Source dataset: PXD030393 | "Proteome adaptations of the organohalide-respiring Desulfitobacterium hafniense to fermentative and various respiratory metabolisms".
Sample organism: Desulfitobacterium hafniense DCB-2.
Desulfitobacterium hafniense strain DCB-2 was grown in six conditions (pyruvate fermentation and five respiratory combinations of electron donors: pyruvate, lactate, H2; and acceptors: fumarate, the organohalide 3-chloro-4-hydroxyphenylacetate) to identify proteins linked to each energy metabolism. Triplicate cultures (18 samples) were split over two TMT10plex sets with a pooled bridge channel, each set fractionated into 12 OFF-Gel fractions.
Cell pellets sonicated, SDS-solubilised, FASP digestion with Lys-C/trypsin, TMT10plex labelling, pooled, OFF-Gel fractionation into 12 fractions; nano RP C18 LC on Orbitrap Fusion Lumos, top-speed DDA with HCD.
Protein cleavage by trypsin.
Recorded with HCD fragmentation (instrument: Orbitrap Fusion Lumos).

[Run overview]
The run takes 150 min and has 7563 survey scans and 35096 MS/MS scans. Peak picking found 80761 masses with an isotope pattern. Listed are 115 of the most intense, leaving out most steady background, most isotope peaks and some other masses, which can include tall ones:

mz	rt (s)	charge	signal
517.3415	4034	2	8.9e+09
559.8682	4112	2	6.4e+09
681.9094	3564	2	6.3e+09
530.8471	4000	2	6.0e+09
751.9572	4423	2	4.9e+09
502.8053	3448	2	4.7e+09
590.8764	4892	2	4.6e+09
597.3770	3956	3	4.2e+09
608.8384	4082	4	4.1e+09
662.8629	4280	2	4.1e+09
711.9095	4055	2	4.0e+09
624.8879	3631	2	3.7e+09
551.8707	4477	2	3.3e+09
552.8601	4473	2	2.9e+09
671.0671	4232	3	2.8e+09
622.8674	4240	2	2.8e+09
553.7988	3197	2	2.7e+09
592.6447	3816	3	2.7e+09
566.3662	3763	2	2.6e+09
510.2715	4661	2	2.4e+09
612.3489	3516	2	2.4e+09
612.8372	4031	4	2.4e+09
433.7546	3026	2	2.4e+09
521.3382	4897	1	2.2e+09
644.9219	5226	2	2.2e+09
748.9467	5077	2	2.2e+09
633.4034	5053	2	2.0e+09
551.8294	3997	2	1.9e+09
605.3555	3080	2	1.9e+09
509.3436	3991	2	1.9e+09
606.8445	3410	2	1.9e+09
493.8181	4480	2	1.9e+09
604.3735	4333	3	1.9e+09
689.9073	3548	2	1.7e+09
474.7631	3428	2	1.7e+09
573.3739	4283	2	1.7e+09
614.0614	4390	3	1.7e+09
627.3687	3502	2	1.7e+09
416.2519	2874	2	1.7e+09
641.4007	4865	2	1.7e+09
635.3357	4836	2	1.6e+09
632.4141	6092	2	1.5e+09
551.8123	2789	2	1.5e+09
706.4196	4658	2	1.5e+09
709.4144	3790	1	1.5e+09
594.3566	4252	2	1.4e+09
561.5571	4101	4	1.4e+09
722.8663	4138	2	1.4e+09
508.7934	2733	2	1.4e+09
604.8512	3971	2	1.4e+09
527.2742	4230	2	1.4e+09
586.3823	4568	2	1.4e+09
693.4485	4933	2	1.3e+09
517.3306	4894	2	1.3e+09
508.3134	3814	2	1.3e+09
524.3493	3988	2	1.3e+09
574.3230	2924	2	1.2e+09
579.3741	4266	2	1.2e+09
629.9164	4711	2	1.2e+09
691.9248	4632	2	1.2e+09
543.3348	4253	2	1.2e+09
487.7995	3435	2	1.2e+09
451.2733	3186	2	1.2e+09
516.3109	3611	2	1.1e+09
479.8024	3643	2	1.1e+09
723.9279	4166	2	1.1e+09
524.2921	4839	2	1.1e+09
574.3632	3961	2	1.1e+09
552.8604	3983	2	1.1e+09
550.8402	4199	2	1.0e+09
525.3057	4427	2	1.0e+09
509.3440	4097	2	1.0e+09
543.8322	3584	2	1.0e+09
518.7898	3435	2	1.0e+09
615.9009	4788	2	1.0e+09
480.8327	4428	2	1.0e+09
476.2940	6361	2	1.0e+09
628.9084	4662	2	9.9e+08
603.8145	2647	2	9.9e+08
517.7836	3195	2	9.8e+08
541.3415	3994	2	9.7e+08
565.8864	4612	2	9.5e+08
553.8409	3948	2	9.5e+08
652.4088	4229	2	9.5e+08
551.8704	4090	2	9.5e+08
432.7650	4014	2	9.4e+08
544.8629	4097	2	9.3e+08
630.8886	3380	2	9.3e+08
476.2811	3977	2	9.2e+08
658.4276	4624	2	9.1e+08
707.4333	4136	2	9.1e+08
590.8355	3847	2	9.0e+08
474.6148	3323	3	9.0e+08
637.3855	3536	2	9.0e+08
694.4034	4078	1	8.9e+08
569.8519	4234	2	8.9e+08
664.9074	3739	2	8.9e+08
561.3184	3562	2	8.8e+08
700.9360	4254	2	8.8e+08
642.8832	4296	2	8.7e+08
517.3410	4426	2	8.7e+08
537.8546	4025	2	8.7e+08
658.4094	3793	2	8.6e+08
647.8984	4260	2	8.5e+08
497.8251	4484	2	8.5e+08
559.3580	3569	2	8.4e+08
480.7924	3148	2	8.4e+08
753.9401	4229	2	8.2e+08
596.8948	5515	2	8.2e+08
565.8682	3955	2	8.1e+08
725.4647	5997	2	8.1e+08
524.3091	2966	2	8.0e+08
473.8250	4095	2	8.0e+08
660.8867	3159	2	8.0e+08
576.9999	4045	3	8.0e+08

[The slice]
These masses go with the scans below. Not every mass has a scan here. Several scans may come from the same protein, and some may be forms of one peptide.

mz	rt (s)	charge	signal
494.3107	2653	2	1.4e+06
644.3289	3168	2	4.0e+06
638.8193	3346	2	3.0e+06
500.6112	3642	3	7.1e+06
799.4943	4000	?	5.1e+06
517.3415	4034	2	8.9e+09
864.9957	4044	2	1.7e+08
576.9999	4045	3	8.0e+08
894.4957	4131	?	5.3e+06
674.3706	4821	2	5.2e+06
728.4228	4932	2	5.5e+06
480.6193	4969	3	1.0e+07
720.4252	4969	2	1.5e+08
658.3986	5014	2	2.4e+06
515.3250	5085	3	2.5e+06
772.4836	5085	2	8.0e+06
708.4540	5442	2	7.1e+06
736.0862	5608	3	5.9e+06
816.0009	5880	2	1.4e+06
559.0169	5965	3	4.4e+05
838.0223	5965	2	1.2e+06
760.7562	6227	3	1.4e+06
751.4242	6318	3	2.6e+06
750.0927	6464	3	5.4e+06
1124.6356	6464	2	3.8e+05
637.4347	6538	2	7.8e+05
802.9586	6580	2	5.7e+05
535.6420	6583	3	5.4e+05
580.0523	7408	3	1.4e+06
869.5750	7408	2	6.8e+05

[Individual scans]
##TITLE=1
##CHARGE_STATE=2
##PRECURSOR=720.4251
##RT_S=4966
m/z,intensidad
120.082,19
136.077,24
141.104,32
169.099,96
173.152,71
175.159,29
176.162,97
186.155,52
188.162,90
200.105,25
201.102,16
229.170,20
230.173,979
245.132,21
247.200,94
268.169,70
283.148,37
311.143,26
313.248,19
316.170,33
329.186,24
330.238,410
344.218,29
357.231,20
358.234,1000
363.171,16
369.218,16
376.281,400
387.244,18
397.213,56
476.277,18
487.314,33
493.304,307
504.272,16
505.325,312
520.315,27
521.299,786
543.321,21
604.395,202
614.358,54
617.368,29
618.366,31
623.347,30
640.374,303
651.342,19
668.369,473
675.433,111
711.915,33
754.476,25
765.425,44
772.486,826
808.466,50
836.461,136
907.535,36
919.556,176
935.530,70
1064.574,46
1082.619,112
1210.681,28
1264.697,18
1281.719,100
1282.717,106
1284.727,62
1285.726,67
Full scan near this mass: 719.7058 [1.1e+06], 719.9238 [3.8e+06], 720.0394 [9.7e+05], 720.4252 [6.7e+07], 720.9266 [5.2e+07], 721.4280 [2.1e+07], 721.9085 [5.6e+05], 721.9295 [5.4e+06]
What each peak is: b1 (358.234), whole tag (230.173), y5 (772.486), b2 (521.299), b3 (668.369), a1 (330.238), y1 (376.281), y2 (505.325), a2 (493.304), a3 (640.374), y3 (604.395), y6 (919.556), b5 (836.461), y7 (1082.619), y4 (675.433), PA internal (169.099), PAV internal (268.169), b6 (935.530), PAVE internal (397.213), a5 (808.466), b7 (1064.574), b4 (765.425), YF-CO internal (283.148), a6 (907.535), FPA internal (316.170), prec-NH3++ (711.915), y2-H2O (487.314), PA-CO internal (141.104), YF internal (311.143), y5-H2O (754.476), imm Y (136.077), FP internal (245.132), imm F (120.082), b3-NH3 (651.342), b2-NH3 (504.272)
Interpretation: (tmt)-QYFPAVEK(tmt)
Confidence: firm, 99%

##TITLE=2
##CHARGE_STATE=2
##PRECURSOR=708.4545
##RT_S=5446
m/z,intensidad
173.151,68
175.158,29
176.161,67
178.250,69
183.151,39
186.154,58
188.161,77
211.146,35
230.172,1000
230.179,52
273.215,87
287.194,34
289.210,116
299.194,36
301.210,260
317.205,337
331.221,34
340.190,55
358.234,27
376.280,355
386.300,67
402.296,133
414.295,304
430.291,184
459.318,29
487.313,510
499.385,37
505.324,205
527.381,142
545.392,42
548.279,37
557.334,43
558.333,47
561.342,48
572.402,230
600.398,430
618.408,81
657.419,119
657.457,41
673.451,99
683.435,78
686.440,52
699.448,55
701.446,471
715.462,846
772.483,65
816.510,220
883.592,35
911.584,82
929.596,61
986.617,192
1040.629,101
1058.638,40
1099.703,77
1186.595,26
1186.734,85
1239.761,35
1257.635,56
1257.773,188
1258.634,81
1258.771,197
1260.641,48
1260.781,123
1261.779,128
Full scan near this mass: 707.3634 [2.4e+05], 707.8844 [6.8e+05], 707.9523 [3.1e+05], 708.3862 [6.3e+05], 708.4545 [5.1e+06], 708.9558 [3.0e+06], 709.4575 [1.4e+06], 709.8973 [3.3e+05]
What each peak is: whole tag (230.172), y4 (715.462), b3 (487.313), b5 (701.446), b4 (600.398), y1 (376.280), b1 (317.205), a4 (572.402), y5 (816.510), y2 (505.324), y7 (986.617), b2 (430.291), a2 (402.296), a1 (289.210), b8 (1040.629), a5 (673.451), b7 (911.584), y3 (618.408), b5-H2O (683.435), y8 (1099.703), y6 (929.596), PLE internal (340.190), prec-H2O++ (699.448), PL-CO internal (183.151), a7 (883.592), PL internal (211.146), a3 (459.318), y4++ (358.234)
Interpretation: (tmt)-SLGLTPLEK(tmt)
Confidence: firm, 99%

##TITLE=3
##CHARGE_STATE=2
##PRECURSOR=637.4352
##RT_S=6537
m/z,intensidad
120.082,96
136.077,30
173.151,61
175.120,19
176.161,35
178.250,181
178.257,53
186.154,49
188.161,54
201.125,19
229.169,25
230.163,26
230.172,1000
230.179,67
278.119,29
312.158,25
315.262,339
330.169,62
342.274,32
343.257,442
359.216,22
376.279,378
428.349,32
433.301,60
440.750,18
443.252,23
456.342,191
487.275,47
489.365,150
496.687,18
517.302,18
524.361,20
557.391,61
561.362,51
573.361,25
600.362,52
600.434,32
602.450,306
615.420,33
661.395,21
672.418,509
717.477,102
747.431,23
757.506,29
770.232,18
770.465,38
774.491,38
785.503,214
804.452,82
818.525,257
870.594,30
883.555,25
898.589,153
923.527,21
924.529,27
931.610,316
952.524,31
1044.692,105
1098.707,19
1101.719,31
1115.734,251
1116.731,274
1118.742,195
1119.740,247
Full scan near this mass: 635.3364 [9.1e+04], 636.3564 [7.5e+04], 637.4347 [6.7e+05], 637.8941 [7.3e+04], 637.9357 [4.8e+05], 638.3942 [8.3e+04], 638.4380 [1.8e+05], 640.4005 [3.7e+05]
What each peak is: whole tag (230.172), b4 (672.418), b1 (343.257), y1 (376.279), a1 (315.262), y6 (931.610), y3 (602.450), y5 (818.525), b5 (785.503), b2 (456.342), b6 (898.589), y2 (489.365), y4 (717.477), ITD internal (330.169), b3 (557.391), a2 (428.349), a6 (870.594), a5 (757.506), ITD-H2O internal (312.158), ITDL internal (443.252)
Interpretation: (tmt)-IITDLLK(tmt)
Confidence: good, 90%
Close rivals: (tmt)-ILTDILK(tmt) [speculative, 10%]
Leucine and isoleucine cannot be told apart here.

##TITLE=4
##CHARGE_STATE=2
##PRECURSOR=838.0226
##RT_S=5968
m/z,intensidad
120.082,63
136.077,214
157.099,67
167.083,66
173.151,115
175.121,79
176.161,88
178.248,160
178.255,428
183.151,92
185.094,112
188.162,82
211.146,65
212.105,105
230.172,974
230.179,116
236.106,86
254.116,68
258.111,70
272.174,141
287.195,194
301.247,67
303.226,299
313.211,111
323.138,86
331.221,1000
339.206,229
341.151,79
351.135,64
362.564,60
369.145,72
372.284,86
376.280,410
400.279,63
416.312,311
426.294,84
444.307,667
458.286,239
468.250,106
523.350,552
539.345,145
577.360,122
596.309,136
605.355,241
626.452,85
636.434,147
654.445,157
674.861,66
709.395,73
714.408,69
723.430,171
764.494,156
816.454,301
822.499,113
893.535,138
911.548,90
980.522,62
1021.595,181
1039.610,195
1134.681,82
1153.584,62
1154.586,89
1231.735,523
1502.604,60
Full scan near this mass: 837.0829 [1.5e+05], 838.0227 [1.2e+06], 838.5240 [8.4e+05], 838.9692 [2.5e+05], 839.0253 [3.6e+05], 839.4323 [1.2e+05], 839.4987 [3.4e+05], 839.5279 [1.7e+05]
What each peak is: b1 (331.221), whole tag (230.172), b2 (444.307), y2 (523.350), y8 (1231.735), y1 (376.280), a2 (416.312), a1 (303.226), PLQ internal (339.206), b7 (1039.610), y6 (1021.595), b4 (654.445), y4 (764.494), y3 (636.434), y5 (893.535), PLQEQ internal (596.309), PLQE internal (468.250), IP-CO internal (183.151), b6 (911.548), a4 (626.452), b2-H2O (426.294), y7 (1134.681), PLQEQI internal (709.395), QE internal (258.111), IP internal (211.146), imm F (120.082)
Interpretation: (tmt)-TIPLQEQIFK(tmt)
Confidence: firm, 99%

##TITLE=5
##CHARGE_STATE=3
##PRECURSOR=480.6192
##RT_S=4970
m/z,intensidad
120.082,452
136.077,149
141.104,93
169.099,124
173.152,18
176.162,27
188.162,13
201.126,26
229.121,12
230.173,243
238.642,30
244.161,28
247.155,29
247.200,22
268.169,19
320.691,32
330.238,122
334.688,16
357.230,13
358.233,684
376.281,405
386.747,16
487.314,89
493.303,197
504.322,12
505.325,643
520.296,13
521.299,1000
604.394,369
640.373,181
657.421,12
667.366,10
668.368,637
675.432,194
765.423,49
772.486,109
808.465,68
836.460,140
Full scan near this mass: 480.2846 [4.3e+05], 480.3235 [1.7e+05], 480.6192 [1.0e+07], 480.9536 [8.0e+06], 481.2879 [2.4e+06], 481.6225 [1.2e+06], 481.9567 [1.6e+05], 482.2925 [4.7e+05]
The same neutral mass as scan 1, at another charge and at about the same time. Recurring here: scan 1's b3, b4, b5, y1, y2, y3, y4 and y5.
What each peak is: b2 (521.299), b1 (358.233), y2 (505.325), b3 (668.368), imm F (120.082), y1 (376.281), y3 (604.394), whole tag (230.173), a2 (493.303), y4 (675.432), a3 (640.373), imm Y (136.077), b5 (836.460), PA internal (169.099), a1 (330.238), y5 (772.486), PA-CO internal (141.104), y2-H2O (487.314), a5 (808.465), b4 (765.423), y2-H2O++ (244.161), VE-CO internal (201.126), PAV internal (268.169), y5++ (386.747), VE internal (229.121), y4-H2O (657.421)
Interpretation: (tmt)-QYFPAVEK(tmt)
Confidence: firm, 99%

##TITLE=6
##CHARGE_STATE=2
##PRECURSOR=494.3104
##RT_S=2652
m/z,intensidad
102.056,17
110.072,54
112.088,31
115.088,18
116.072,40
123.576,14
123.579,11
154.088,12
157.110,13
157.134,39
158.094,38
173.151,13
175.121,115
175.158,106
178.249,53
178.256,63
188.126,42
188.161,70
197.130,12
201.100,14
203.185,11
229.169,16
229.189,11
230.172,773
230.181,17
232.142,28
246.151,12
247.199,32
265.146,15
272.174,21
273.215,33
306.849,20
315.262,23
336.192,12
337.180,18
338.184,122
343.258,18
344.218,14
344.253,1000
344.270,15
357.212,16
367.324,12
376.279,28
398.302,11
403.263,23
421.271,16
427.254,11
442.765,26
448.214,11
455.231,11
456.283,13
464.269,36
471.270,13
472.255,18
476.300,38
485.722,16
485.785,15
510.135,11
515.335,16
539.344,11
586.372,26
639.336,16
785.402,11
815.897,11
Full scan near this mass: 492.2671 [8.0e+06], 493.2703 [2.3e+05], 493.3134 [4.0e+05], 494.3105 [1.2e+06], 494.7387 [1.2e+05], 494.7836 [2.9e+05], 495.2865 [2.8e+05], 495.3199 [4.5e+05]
What each peak is: none
Interpretation: no peptide assigned

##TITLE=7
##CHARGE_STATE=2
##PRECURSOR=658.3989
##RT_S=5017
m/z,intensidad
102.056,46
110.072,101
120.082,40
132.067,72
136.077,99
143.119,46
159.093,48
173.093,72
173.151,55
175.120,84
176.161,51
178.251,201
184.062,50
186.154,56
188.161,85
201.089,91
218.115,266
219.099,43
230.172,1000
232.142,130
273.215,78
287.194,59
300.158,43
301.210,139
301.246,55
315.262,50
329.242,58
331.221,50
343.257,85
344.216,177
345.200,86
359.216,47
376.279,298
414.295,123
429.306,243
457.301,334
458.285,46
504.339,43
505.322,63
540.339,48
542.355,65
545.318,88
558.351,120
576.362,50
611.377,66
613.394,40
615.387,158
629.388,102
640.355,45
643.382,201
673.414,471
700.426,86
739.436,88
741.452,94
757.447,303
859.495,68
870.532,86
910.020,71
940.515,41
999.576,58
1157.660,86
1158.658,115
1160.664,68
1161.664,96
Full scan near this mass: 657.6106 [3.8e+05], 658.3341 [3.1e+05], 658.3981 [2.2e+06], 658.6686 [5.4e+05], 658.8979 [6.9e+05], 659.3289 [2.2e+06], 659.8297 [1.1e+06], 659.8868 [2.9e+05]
What each peak is: whole tag (230.172), y4 (673.414), b3 (457.301), y1 (376.279), a3 (429.306), b4 (643.382), b2 (344.216), a4 (615.387), y3-H2O (558.351), y5 (859.495), y2 (505.322), b1 (287.194), y3 (576.362), imm W (159.093), imm E (102.056), b7 (940.515)
Interpretation: (tmt)-GGLWPAEK(tmt)
Confidence: firm, 99%

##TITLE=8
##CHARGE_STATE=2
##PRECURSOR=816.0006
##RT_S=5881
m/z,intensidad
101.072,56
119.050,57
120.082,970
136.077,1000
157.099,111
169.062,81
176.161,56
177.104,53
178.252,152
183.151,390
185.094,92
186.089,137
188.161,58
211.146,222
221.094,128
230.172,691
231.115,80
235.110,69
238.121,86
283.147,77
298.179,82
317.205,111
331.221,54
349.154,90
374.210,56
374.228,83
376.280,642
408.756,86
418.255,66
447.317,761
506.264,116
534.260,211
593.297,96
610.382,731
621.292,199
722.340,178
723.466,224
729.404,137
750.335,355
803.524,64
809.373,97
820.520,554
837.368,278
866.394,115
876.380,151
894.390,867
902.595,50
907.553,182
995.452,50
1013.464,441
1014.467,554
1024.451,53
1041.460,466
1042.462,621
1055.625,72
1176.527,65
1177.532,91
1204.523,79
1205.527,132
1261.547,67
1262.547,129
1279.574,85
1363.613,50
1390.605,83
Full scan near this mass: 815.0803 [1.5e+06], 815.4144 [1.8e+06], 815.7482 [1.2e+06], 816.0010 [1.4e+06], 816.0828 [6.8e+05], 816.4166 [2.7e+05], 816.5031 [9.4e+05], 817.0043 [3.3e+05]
What each peak is: whole tag (230.172), y1 (376.280), b5 (729.404), b2 (418.255), y5 (803.524), b1 (331.221), y6 (902.595)
Interpretation: (tmt)-TSPVDVSNLLK(tmt)
Confidence: good, 90%

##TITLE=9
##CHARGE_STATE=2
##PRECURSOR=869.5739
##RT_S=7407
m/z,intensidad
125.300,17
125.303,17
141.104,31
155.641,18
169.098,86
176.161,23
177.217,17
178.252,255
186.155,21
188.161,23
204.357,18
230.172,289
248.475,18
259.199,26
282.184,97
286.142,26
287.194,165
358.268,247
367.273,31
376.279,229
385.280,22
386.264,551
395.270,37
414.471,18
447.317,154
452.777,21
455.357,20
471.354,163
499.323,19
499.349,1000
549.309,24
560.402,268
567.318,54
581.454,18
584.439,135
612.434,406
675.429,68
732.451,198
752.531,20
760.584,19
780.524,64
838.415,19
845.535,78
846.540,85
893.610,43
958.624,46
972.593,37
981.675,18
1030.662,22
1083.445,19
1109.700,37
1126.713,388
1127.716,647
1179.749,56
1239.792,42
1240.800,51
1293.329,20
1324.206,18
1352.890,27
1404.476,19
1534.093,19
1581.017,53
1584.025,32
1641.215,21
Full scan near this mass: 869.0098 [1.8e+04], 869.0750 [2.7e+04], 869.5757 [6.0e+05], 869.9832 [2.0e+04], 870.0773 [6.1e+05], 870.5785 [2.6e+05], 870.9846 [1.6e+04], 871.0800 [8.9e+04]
What each peak is: b3 (499.349), b2 (386.264), b4 (612.434), y9 (1126.713), whole tag (230.172), y3 (560.402), a2 (358.268), y1 (376.279), y5 (732.451), b1 (287.194), a3 (471.354), y2 (447.317), a4 (584.439), IPA internal (282.184), PA internal (169.098), y6 13C (846.540), y6 (845.535), y4 (675.429), b6 (780.524), PALIGD internal (567.318), y10 13C (1240.800), y7 (958.624), b7 (893.610), y10 (1239.792), LIPA internal (395.270), PA-CO internal (141.104), y11 (1352.890), IGD internal (286.142), a1 (259.199), a6 (752.531)
Interpretation: (tmt)-GVLIPALIGDLAK(tmt)
Confidence: firm, 99%

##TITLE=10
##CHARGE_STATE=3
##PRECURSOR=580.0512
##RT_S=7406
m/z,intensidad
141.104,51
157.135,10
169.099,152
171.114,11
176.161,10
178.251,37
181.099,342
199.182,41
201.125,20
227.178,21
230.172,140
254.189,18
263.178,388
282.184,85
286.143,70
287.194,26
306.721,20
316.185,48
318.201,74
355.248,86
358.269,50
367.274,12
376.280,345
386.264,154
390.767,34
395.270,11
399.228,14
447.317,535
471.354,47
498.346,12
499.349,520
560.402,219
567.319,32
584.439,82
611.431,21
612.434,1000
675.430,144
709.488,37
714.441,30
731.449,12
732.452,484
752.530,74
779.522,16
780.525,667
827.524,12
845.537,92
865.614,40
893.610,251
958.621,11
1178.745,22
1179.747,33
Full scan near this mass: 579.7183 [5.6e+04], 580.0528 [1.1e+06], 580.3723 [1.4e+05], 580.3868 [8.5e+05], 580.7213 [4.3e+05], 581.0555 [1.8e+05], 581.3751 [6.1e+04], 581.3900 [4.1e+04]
The same neutral mass as scan 9, in a different charge state and at about the same time. Recurring here: scan 9's b7, y1, y2, y3, y4, y5, y6 and y7.
What each peak is: b4 (612.434), b6 (780.525), y2 (447.317), b3 (499.349), y5 (732.452), y1 (376.280), b7 (893.610), y3 (560.402), b2 (386.264), PA internal (169.099), y4 (675.430), whole tag (230.172), y6 (845.537), IPA internal (282.184), a4 (584.439), a6 (752.530), IGD internal (286.143), PA-CO internal (141.104), a2 (358.269), a3 (471.354), LI-CO internal (199.182), a7 (865.614), b5 (709.488), b10 13C (1179.747), PALIGD internal (567.319), y5-H2O (714.441), b1 (287.194), b10 (1178.745), LI internal (227.178), LIGD internal (399.228), y6-H2O (827.524), IG internal (171.114), y7 (958.621), LIPA internal (395.270)
Interpretation: (tmt)-GVLIPALIGDLAK(tmt)
Confidence: firm, 99%

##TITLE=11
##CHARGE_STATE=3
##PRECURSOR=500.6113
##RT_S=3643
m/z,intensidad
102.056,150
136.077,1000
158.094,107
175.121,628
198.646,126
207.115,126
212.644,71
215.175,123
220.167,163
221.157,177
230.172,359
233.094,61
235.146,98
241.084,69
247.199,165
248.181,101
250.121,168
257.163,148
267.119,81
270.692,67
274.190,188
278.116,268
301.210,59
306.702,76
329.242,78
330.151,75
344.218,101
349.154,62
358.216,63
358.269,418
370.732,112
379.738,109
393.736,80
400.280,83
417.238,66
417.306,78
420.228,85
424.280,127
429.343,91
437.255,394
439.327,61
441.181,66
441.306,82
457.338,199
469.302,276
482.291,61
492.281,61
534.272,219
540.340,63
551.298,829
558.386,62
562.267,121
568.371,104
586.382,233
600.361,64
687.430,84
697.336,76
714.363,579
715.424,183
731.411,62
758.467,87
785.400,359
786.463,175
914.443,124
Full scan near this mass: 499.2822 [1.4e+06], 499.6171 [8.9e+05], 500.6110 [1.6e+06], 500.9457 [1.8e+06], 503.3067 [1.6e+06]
What each peak is: imm Y (136.077), y4 (551.298), y1 (175.121), y5 (714.363), b1 (358.269), y3 (437.255), y6 (785.400), whole tag (230.172), YN internal (278.116), b3 (586.382), y4-NH3 (534.272), b2 (457.338), y2 (274.190), b4 (715.424), b5 (786.463), YN-CO internal (250.121), b2-H2O++ (220.167), imm E (102.056), y2-NH3 (257.163), y7 (914.443), y1-NH3 (158.094), b3-H2O (568.371), a2 (429.343), a5 (758.467), y3-NH3 (420.228), a4 (687.430), b5++ (393.736), y5-NH3 (697.336), YNY internal (441.181), b4++ (358.216), a3 (558.386), AYN internal (349.154), b2-H2O (439.327)
Interpretation: (tmt)-KVEEAYNYVR
Confidence: good, 90%
Close rivals: K(tmt)VEEAYNYVR [speculative, 10%]
The fragments leave the site open.

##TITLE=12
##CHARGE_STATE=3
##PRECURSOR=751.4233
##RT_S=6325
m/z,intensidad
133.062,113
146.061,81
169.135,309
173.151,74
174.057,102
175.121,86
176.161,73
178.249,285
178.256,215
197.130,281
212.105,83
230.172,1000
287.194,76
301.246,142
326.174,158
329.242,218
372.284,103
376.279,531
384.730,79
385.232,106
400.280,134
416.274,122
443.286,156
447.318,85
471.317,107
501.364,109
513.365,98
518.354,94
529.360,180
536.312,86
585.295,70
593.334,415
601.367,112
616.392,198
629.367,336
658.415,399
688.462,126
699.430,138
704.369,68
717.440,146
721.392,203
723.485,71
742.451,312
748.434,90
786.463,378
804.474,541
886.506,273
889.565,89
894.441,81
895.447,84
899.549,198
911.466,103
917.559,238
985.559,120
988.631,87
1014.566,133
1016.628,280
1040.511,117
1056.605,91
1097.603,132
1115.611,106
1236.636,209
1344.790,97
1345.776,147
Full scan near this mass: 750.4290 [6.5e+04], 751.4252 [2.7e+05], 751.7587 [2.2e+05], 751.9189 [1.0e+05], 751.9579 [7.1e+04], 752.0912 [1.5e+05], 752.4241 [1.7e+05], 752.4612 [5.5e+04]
What each peak is: whole tag (230.172), b6 (804.474), y1 (376.279), y3 (593.334), b6-H2O (786.463), VP-CO internal (169.135), VP internal (197.130), b8 (1016.628), b7 (917.559), b1 (329.242), y8 (1236.636), y4 (721.392), b4 (616.392), b7-H2O (899.549), b3 (529.360), PVE internal (326.174), b5 (717.440), a1 (301.246), b5-H2O (699.430), b2 (416.274), y6 (1040.511), a3 (501.364), y5 (911.466), a7 (889.565), a8 (988.631), y2 (536.312), y5-NH3 13C (895.447), y5-NH3 (894.441), y4-NH3 (704.369)
Interpretation: (tmt)-VSISTSLVPVEW(kyn)QGC(cam)K(tmt)
Confidence: good, 90%

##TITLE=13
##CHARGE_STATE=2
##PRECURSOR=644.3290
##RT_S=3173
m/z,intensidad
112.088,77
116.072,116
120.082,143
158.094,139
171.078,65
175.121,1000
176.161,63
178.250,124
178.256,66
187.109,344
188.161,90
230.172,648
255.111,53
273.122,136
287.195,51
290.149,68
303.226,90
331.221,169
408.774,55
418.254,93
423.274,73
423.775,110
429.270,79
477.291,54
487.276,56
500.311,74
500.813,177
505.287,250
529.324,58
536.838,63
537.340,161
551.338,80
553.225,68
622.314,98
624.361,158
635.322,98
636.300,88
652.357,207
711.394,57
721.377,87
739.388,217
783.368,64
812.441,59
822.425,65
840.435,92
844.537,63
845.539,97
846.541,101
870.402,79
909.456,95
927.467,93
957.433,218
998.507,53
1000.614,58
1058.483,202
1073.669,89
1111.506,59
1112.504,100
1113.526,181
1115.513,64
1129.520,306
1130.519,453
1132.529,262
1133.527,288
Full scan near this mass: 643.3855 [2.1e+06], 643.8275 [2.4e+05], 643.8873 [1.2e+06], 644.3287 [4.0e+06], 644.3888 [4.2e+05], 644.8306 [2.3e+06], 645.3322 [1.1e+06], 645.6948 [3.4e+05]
What each peak is: y1 (175.121), whole tag (230.172), b3 (505.287), y9 (957.433), b5 (739.388), b4 (652.357), b9 (1113.526), b1 (331.221), a4 (624.361), imm F (120.082), y1-NH3 (158.094), y2-NH3 (273.122), prec-H2O++ (635.322), b7-H2O (909.456), b2 (418.254), b7 (927.467), b6 (840.435), a1 (303.226), y6 (636.300), b5-H2O (721.377), y8 (870.402), imm R-NH3 (112.088), y2 (290.149), b6-H2O (822.425), y7 (783.368), a6 (812.441), a5 (711.394), b3-H2O (487.276), a3 (477.291), b8 (998.507)
Interpretation: (tmt)-TSSFSTSADR
Confidence: firm, 99%

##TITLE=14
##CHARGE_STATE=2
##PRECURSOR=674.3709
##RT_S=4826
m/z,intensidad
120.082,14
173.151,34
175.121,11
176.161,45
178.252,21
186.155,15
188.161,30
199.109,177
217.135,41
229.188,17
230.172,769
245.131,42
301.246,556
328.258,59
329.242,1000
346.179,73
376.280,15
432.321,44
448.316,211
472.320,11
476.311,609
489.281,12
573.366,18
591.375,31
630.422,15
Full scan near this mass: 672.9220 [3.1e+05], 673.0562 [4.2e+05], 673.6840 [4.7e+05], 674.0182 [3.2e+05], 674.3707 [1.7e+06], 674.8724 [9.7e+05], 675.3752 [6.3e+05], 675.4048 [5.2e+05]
What each peak is: b1 (329.242), whole tag (230.172), a1 (301.246), y1 (175.121)
Interpretation: (tmt)-VSWLEQSNR
Confidence: good, 90%

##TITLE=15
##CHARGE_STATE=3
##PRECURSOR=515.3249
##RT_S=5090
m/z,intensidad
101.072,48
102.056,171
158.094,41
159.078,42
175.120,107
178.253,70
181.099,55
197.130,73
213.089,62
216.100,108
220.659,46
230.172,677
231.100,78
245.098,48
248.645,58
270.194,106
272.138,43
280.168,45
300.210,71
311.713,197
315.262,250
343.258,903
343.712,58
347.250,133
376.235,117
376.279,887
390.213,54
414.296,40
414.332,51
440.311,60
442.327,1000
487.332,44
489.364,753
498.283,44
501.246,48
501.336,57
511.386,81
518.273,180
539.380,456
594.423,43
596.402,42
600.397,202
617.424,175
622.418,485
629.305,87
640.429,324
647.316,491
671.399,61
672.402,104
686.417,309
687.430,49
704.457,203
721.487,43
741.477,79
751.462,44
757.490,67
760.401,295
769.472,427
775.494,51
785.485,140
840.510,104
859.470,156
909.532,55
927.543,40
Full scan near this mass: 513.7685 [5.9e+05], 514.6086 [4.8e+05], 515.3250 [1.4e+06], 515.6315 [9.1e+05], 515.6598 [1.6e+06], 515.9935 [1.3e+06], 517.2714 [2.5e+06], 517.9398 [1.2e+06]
What each peak is: b1 (343.258), y1 (376.279), y2 (489.364), whole tag (230.172), b4-H2O (622.418), b3 (539.380), b5 (769.472), b4 (640.429), a1 (315.262), y4 (704.457), y3-NH3 (600.397), y3 (617.424), imm E (102.056), SQ internal (216.100), b6 (840.510), a3 (511.386), a5 (741.477), TE internal (231.100), PV internal (197.130), y5-H2O (757.490), TE-H2O internal (213.089), b2 (440.311), b7-H2O (909.532), y5 (775.494), y4-NH3 (687.430), imm Q (101.072), b5-H2O (751.462), AS internal (159.078), b7 (927.543)
Interpretation: (tmt)-IPVTEASQLK(tmt)
Confidence: firm, 99%

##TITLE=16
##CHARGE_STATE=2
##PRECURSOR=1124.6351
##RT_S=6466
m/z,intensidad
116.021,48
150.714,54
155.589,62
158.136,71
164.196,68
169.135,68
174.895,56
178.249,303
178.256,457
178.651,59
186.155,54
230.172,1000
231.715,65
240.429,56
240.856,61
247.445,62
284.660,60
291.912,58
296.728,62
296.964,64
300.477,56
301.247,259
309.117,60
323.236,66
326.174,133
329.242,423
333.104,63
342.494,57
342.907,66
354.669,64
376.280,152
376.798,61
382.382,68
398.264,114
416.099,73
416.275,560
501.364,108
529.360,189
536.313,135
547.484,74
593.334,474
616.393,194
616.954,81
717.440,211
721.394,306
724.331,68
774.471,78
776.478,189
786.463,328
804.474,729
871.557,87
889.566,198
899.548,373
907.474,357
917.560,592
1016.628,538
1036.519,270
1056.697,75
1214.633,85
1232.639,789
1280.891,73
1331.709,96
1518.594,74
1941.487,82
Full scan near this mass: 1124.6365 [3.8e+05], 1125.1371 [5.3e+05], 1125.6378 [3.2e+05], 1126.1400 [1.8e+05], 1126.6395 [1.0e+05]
Relative to scan 12, this peptide measures about 3.99 Da lighter. The peaks in common include scan 12's b5, b6, b7, b8, y1, y2, y3 and y4. Moved by the same mass: that scan's y5 to 907.474, y6 to 1036.519, y8 to 1232.639.
What each peak is: whole tag (230.172), y8 (1232.639), b6 (804.474), b7 (917.560), b2 (416.275), b8 (1016.628), y3 (593.334), b1 (329.242), b7-H2O (899.548), y5 (907.474), b6-H2O (786.463), y4 (721.394), y6 (1036.519), a1 (301.247), b5 (717.440), a7 (889.566), b4 (616.393), a6 (776.478), b3 (529.360), y1 (376.280), y2 (536.313), PVE internal (326.174), b2-H2O (398.264), a3 (501.364), y9 (1331.709), y8-H2O (1214.633)
Interpretation: (tmt)-VSISTSLVPVEWQGC(cam)K(tmt)
Confidence: firm, 99%

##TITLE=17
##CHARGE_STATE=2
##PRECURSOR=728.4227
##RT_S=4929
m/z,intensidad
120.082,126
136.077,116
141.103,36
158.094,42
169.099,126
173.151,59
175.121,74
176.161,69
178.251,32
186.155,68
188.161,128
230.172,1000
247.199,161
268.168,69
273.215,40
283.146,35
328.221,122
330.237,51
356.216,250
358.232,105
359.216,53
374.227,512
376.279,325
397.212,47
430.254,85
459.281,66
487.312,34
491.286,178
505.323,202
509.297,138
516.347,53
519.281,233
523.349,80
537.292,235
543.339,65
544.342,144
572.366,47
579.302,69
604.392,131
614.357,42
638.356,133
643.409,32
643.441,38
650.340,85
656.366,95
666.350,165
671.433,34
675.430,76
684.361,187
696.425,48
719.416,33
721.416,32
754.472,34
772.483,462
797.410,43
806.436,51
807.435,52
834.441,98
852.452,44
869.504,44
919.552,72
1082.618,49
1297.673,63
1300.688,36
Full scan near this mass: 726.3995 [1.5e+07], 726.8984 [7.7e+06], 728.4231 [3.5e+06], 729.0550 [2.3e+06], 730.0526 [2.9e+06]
What each peak is: none
Interpretation: not identified

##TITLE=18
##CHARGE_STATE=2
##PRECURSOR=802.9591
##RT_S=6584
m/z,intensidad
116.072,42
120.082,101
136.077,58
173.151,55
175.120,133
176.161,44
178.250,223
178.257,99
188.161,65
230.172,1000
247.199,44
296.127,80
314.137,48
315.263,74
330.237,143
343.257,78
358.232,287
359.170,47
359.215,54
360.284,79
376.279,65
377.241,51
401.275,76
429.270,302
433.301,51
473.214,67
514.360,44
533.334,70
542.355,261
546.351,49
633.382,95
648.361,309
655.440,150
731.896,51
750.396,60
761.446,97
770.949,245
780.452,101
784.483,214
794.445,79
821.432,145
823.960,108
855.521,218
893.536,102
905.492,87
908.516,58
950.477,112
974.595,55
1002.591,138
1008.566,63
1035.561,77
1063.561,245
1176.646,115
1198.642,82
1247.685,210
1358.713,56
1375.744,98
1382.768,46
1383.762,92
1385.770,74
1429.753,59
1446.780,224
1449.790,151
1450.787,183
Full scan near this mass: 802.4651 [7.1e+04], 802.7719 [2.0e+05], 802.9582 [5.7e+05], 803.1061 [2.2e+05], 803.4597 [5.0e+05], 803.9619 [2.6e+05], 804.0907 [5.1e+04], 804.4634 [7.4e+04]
What each peak is: whole tag (230.172), b2 (429.270), b1 (358.232), b3 (542.355), y9 (1063.561), b6 (855.521), b5 (784.483), y11 (1247.685), b4 (655.440), y7 (821.432), a1 (330.237), b7 (1002.591), y1 (175.120), y10 (1176.646), y8 (950.477), imm F (120.082), prec-NH3++ (794.445), a2 (401.275), y4-NH3 (473.214), y6 (750.396), a7 (974.595), y3-NH3 (359.170), a3 (514.360)
Interpretation: (tmt)-QAILEAFLNNSR
Confidence: firm, 99%

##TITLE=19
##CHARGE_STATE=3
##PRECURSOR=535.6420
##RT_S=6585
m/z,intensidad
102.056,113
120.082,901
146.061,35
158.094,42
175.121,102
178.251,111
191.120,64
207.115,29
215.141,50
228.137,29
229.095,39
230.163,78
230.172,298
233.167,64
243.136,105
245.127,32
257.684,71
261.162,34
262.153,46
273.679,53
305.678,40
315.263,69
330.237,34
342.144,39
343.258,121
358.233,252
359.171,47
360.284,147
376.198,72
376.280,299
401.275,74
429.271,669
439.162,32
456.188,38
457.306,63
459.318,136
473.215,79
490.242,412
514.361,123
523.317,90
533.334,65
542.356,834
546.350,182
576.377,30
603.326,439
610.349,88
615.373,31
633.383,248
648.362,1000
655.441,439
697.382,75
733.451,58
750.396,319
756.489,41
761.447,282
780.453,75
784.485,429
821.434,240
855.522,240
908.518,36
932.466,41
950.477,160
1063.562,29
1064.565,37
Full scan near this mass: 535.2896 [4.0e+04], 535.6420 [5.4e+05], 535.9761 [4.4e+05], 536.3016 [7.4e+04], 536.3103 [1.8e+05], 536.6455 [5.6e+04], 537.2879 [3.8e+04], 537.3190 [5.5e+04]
The same neutral mass as scan 18, at another charge and at about the same time. The peaks in common include scan 18's b4, b5, b6, y1, y6, y7, y8 and y9.
What each peak is: imm F (120.082), b3 (542.356), b2 (429.271), y5 (603.326), b4 (655.441), b5 (784.485), y4 (490.242), y6 (750.396), whole tag (230.172), b1 (358.233), b6 (855.522), y7 (821.434), y8 (950.477), a3 (514.361), imm E (102.056), LE internal (243.136), y1 (175.121), y4-NH3 (473.215), a2 (401.275), y3 (376.198), FL-CO internal (233.167), LE-CO internal (215.141), y3-NH3 (359.171), y2 (262.153), y1-NH3 (158.094), a5 (756.489), y8-H2O (932.466), NN internal (229.095), y9 13C (1064.565), a1 (330.237), FL internal (261.162), y2-NH3 (245.127), y9 (1063.562), LN internal (228.137)
Interpretation: (tmt)-QAILEAFLNNSR
Confidence: firm, 99%

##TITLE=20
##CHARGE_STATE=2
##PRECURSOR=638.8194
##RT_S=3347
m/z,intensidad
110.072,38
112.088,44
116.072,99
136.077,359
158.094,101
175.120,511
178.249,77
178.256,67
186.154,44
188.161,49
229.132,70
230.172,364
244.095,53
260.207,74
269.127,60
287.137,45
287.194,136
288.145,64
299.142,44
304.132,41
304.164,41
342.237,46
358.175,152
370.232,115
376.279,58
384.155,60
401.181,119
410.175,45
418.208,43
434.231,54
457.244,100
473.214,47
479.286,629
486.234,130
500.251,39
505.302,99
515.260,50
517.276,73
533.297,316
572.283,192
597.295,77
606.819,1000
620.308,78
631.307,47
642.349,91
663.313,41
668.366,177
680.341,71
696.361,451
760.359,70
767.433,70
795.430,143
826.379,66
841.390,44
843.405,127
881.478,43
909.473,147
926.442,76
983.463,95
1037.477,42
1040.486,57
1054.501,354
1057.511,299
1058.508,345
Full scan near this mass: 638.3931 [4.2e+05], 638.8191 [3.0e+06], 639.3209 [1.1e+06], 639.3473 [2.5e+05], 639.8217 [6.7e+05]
What each peak is: prec-CH4SO++ (606.819), y1 (175.120), b4-CH4SO (696.361), whole tag (230.172), imm Y (136.077), b3-CH4SO (533.297), b6-CH4SO (909.473), b5-CH4SO (795.430), b1 (287.194), y6 (843.405), y3-NH3 (401.181), b2-CH4SO (370.232), y1-NH3 (158.094), b3 (597.295), y7-CH4SO (926.442), y4 (517.276), y5 (680.341), b4 (760.359), y6-NH3 (826.379), b2 (434.231), y2-NH3 (287.137), imm R-NH3 (112.088), y3 (418.208), y2 (304.164), y5-NH3 (663.313), y4-NH3 (500.251)
Interpretation: (tmt)-GM(ox)YYVNER
Confidence: firm, 99%

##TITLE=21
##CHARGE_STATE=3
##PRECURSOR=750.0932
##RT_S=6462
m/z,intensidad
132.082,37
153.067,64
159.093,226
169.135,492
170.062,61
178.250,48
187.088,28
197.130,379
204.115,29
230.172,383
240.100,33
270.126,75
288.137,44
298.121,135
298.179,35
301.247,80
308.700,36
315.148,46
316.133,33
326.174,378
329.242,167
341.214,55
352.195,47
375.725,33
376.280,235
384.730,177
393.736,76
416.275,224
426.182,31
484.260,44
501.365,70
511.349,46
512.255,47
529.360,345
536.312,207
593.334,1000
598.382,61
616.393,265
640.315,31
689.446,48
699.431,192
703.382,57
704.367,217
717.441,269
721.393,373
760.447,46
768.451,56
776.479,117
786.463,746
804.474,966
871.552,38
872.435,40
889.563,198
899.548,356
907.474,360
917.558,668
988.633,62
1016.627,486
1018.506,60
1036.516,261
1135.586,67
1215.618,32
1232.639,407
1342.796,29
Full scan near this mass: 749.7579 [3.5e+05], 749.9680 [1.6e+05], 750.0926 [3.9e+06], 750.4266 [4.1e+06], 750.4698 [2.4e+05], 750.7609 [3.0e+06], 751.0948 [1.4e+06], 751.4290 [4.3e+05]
Same neutral mass as scan 16, in a different charge state and at about the same time. The peaks in common include that scan's b8, y1, y2, y3, y4, y5, y6 and y8.
What each peak is: y3 (593.334), b6 (804.474), b6-H2O (786.463), b7 (917.558), VP-CO internal (169.135), b8 (1016.627), y8 (1232.639), whole tag (230.172), VP internal (197.130), PVE internal (326.174), y4 (721.393), y5 (907.474), b7-H2O (899.548), b3 (529.360), b5 (717.441), b4 (616.393), y6 (1036.516), y1 (376.280), imm W (159.093), b2 (416.275), y4-NH3 (704.367), y2 (536.312), a7 (889.563), b5-H2O (699.431), b1 (329.242), EW-H2O internal (298.121), a6 (776.479), a1 (301.247), a3 (501.365), y7 (1135.586), a8 (988.633), b4-H2O (598.382), y6-H2O (1018.506), y4-H2O (703.382), a5 (689.446), PVEW internal (512.255), WQ internal (315.148), b3-H2O (511.349), EW-CO internal (288.137), EW internal (316.133), y8-NH3 (1215.618), PVEWQ internal (640.315)
Interpretation: (tmt)-VSISTSLVPVEWQGC(cam)K(tmt)
Confidence: firm, 99%

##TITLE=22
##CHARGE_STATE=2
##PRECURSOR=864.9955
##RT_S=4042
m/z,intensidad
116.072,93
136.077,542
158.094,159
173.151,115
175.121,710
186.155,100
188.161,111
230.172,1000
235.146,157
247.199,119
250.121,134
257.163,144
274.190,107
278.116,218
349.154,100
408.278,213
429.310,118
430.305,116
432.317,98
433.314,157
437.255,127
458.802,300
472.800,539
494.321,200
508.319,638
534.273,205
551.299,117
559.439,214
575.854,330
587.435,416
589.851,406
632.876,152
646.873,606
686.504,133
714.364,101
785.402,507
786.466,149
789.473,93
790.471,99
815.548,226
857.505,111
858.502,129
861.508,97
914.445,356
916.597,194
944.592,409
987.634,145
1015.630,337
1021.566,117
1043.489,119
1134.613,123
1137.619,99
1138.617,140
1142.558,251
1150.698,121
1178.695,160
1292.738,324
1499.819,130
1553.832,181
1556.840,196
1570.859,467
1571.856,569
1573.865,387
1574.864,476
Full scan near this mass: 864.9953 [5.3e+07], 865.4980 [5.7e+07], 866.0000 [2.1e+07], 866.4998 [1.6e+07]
Relative to scan 11, the neutral mass is about 229.16 Da heavier. Shared peaks include that scan's y1, y2, y3, y4, y5, y6 and y7. Shifted by that mass: scan 11's b1 to 587.435, b2 to 686.504, b3 to 815.548, b4 to 944.592, b5 to 1015.630.
What each peak is: whole tag (230.172), y1 (175.121), b5++ (508.319), b7++ (646.873), imm Y (136.077), y6 (785.402), b1 (587.435), b4 (944.592), b6++ (589.851), y7 (914.445), b5 (1015.630), b7 (1292.738), y9 (1142.558), b3 (815.548), YN internal (278.116), a1 (559.439), y4-NH3 (534.273), a4 (916.597), b6 (1178.695), y1-NH3 (158.094), a5 (987.634), y2-NH3 (257.163), YN-CO internal (250.121), b2 (686.504), y3 (437.255), a6 (1150.698), y8 (1043.489), y4 (551.299), y2 (274.190), y5 (714.364), AYN internal (349.154)
Interpretation: (tmt)-K(tmt)VEEAYNYVR
Confidence: firm, 99%

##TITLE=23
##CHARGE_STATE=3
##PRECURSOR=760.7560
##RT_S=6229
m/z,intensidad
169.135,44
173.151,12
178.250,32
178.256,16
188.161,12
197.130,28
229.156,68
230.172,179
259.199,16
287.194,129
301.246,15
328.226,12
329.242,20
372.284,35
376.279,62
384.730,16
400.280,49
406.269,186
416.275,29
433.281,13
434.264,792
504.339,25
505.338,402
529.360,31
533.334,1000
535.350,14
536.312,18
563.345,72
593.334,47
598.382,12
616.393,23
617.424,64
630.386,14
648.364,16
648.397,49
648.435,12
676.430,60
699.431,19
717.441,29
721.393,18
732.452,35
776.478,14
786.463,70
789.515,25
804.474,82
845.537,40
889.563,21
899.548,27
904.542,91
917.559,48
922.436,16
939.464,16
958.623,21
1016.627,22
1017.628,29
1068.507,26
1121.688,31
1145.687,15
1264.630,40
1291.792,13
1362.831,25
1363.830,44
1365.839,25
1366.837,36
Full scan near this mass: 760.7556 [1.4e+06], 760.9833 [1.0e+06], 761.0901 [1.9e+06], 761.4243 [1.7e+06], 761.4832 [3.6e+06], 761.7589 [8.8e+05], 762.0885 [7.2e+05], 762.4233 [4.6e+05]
What each peak is: whole tag (230.172), b6 (804.474), b6-H2O (786.463), y1 (376.279), b7 (917.559), y3 (593.334), y8 (1264.630), b3 (529.360), b5 (717.441), b2 (416.275), b7-H2O (899.548), y6 (1068.507), b4 (616.393), b8 (1016.627), a7 (889.563), b1 (329.242), b5-H2O (699.431), y2 (536.312), y4 (721.393), y5 (939.464), y5-NH3 (922.436), a1 (301.246), a6 (776.478), b4-H2O (598.382)
Interpretation: (tmt)-VSISTSLVPVEW(diox)QGC(cam)K(tmt)
Confidence: tentative, 40%

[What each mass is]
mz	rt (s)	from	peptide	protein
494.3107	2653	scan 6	not assigned	-
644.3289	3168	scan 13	(tmt)-TSSFSTSADR	Beta-galactosidase/beta-glucuronidase-like protein (B8FT70)
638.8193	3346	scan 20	(tmt)-GM(ox)YYVNER	rpsB
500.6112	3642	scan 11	(tmt)-KVEEAYNYVR (site uncertain)	rpsB
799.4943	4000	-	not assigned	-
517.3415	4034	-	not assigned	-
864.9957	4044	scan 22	(tmt)-K(tmt)VEEAYNYVR	rpsB
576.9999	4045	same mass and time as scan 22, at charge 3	(tmt)-K(tmt)VEEAYNYVR	rpsB
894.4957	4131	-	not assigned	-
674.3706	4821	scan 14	(tmt)-VSWLEQSNR	dinG
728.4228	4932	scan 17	not assigned	-
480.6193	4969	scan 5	(tmt)-QYFPAVEK(tmt)	Elongation factor G (B8FYS2)
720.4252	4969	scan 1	(tmt)-QYFPAVEK(tmt)	Elongation factor G (B8FYS2)
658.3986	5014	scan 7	(tmt)-GGLWPAEK(tmt)	Beta-galactosidase/beta-glucuronidase-like protein (B8FT70)
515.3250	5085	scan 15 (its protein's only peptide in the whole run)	(tmt)-IPVTEASQLK(tmt)	TRAP dicarboxylate transporter-DctP subunit (B8FQE9) (rests on one peptide)
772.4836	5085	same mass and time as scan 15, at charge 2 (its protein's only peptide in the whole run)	(tmt)-IPVTEASQLK(tmt)	TRAP dicarboxylate transporter-DctP subunit (B8FQE9) (rests on one peptide)
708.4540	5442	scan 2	(tmt)-SLGLTPLEK(tmt)	dinG
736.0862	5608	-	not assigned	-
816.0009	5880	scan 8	(tmt)-TSPVDVSNLLK(tmt)	dinG
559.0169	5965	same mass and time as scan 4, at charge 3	(tmt)-TIPLQEQIFK(tmt)	dinG
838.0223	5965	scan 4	(tmt)-TIPLQEQIFK(tmt)	dinG
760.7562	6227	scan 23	(tmt)-VSISTSLVPVEW(diox)QGC(cam)K(tmt) (only a guess)	Elongation factor G (B8FYS2), if the peptide is right
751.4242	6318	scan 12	(tmt)-VSISTSLVPVEW(kyn)QGC(cam)K(tmt)	Elongation factor G (B8FYS2)
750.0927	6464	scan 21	(tmt)-VSISTSLVPVEWQGC(cam)K(tmt)	Elongation factor G (B8FYS2)
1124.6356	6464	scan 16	(tmt)-VSISTSLVPVEWQGC(cam)K(tmt)	Elongation factor G (B8FYS2)
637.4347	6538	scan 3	(tmt)-IITDLLK(tmt)	dinG
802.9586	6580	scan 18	(tmt)-QAILEAFLNNSR	dinG
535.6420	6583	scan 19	(tmt)-QAILEAFLNNSR	dinG
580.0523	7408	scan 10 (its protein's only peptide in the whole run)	(tmt)-GVLIPALIGDLAK(tmt)	5-formyltetrahydrofolate cyclo-ligase (B8G2D3) (rests on one peptide)
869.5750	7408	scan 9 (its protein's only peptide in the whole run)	(tmt)-GVLIPALIGDLAK(tmt)	5-formyltetrahydrofolate cyclo-ligase (B8G2D3) (rests on one peptide)

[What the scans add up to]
- Scans 1, 5, 12, 16 and 21: 2 peptides of Elongation factor G (Dhaf_2972, B8FYS2). These scans cover residues 60-75 and 513-520 of its 673 residues. Scan 23 may belong here too.
- Scans 2, 3, 4, 8, 14, 18 and 19: 6 peptides of 3'-5' exonuclease DinG (dinG, B8FZZ1). These scans cover residues 136-144, 311-320, 583-589, 636-644, 649-659 and 785-796 of its 929 residues.
- Scans 7 and 13: 2 peptides of Beta-galactosidase/beta-glucuronidase-like protein (Dhaf_4077, B8FT70). These scans cover residues 34-43 and 475-482 of its 707 residues.
- Scans 11, 20 and 22: 2 peptides of Small ribosomal subunit protein uS2 (rpsB, B8FRG5). These scans cover residues 49-58 and 88-95 of its 244 residues.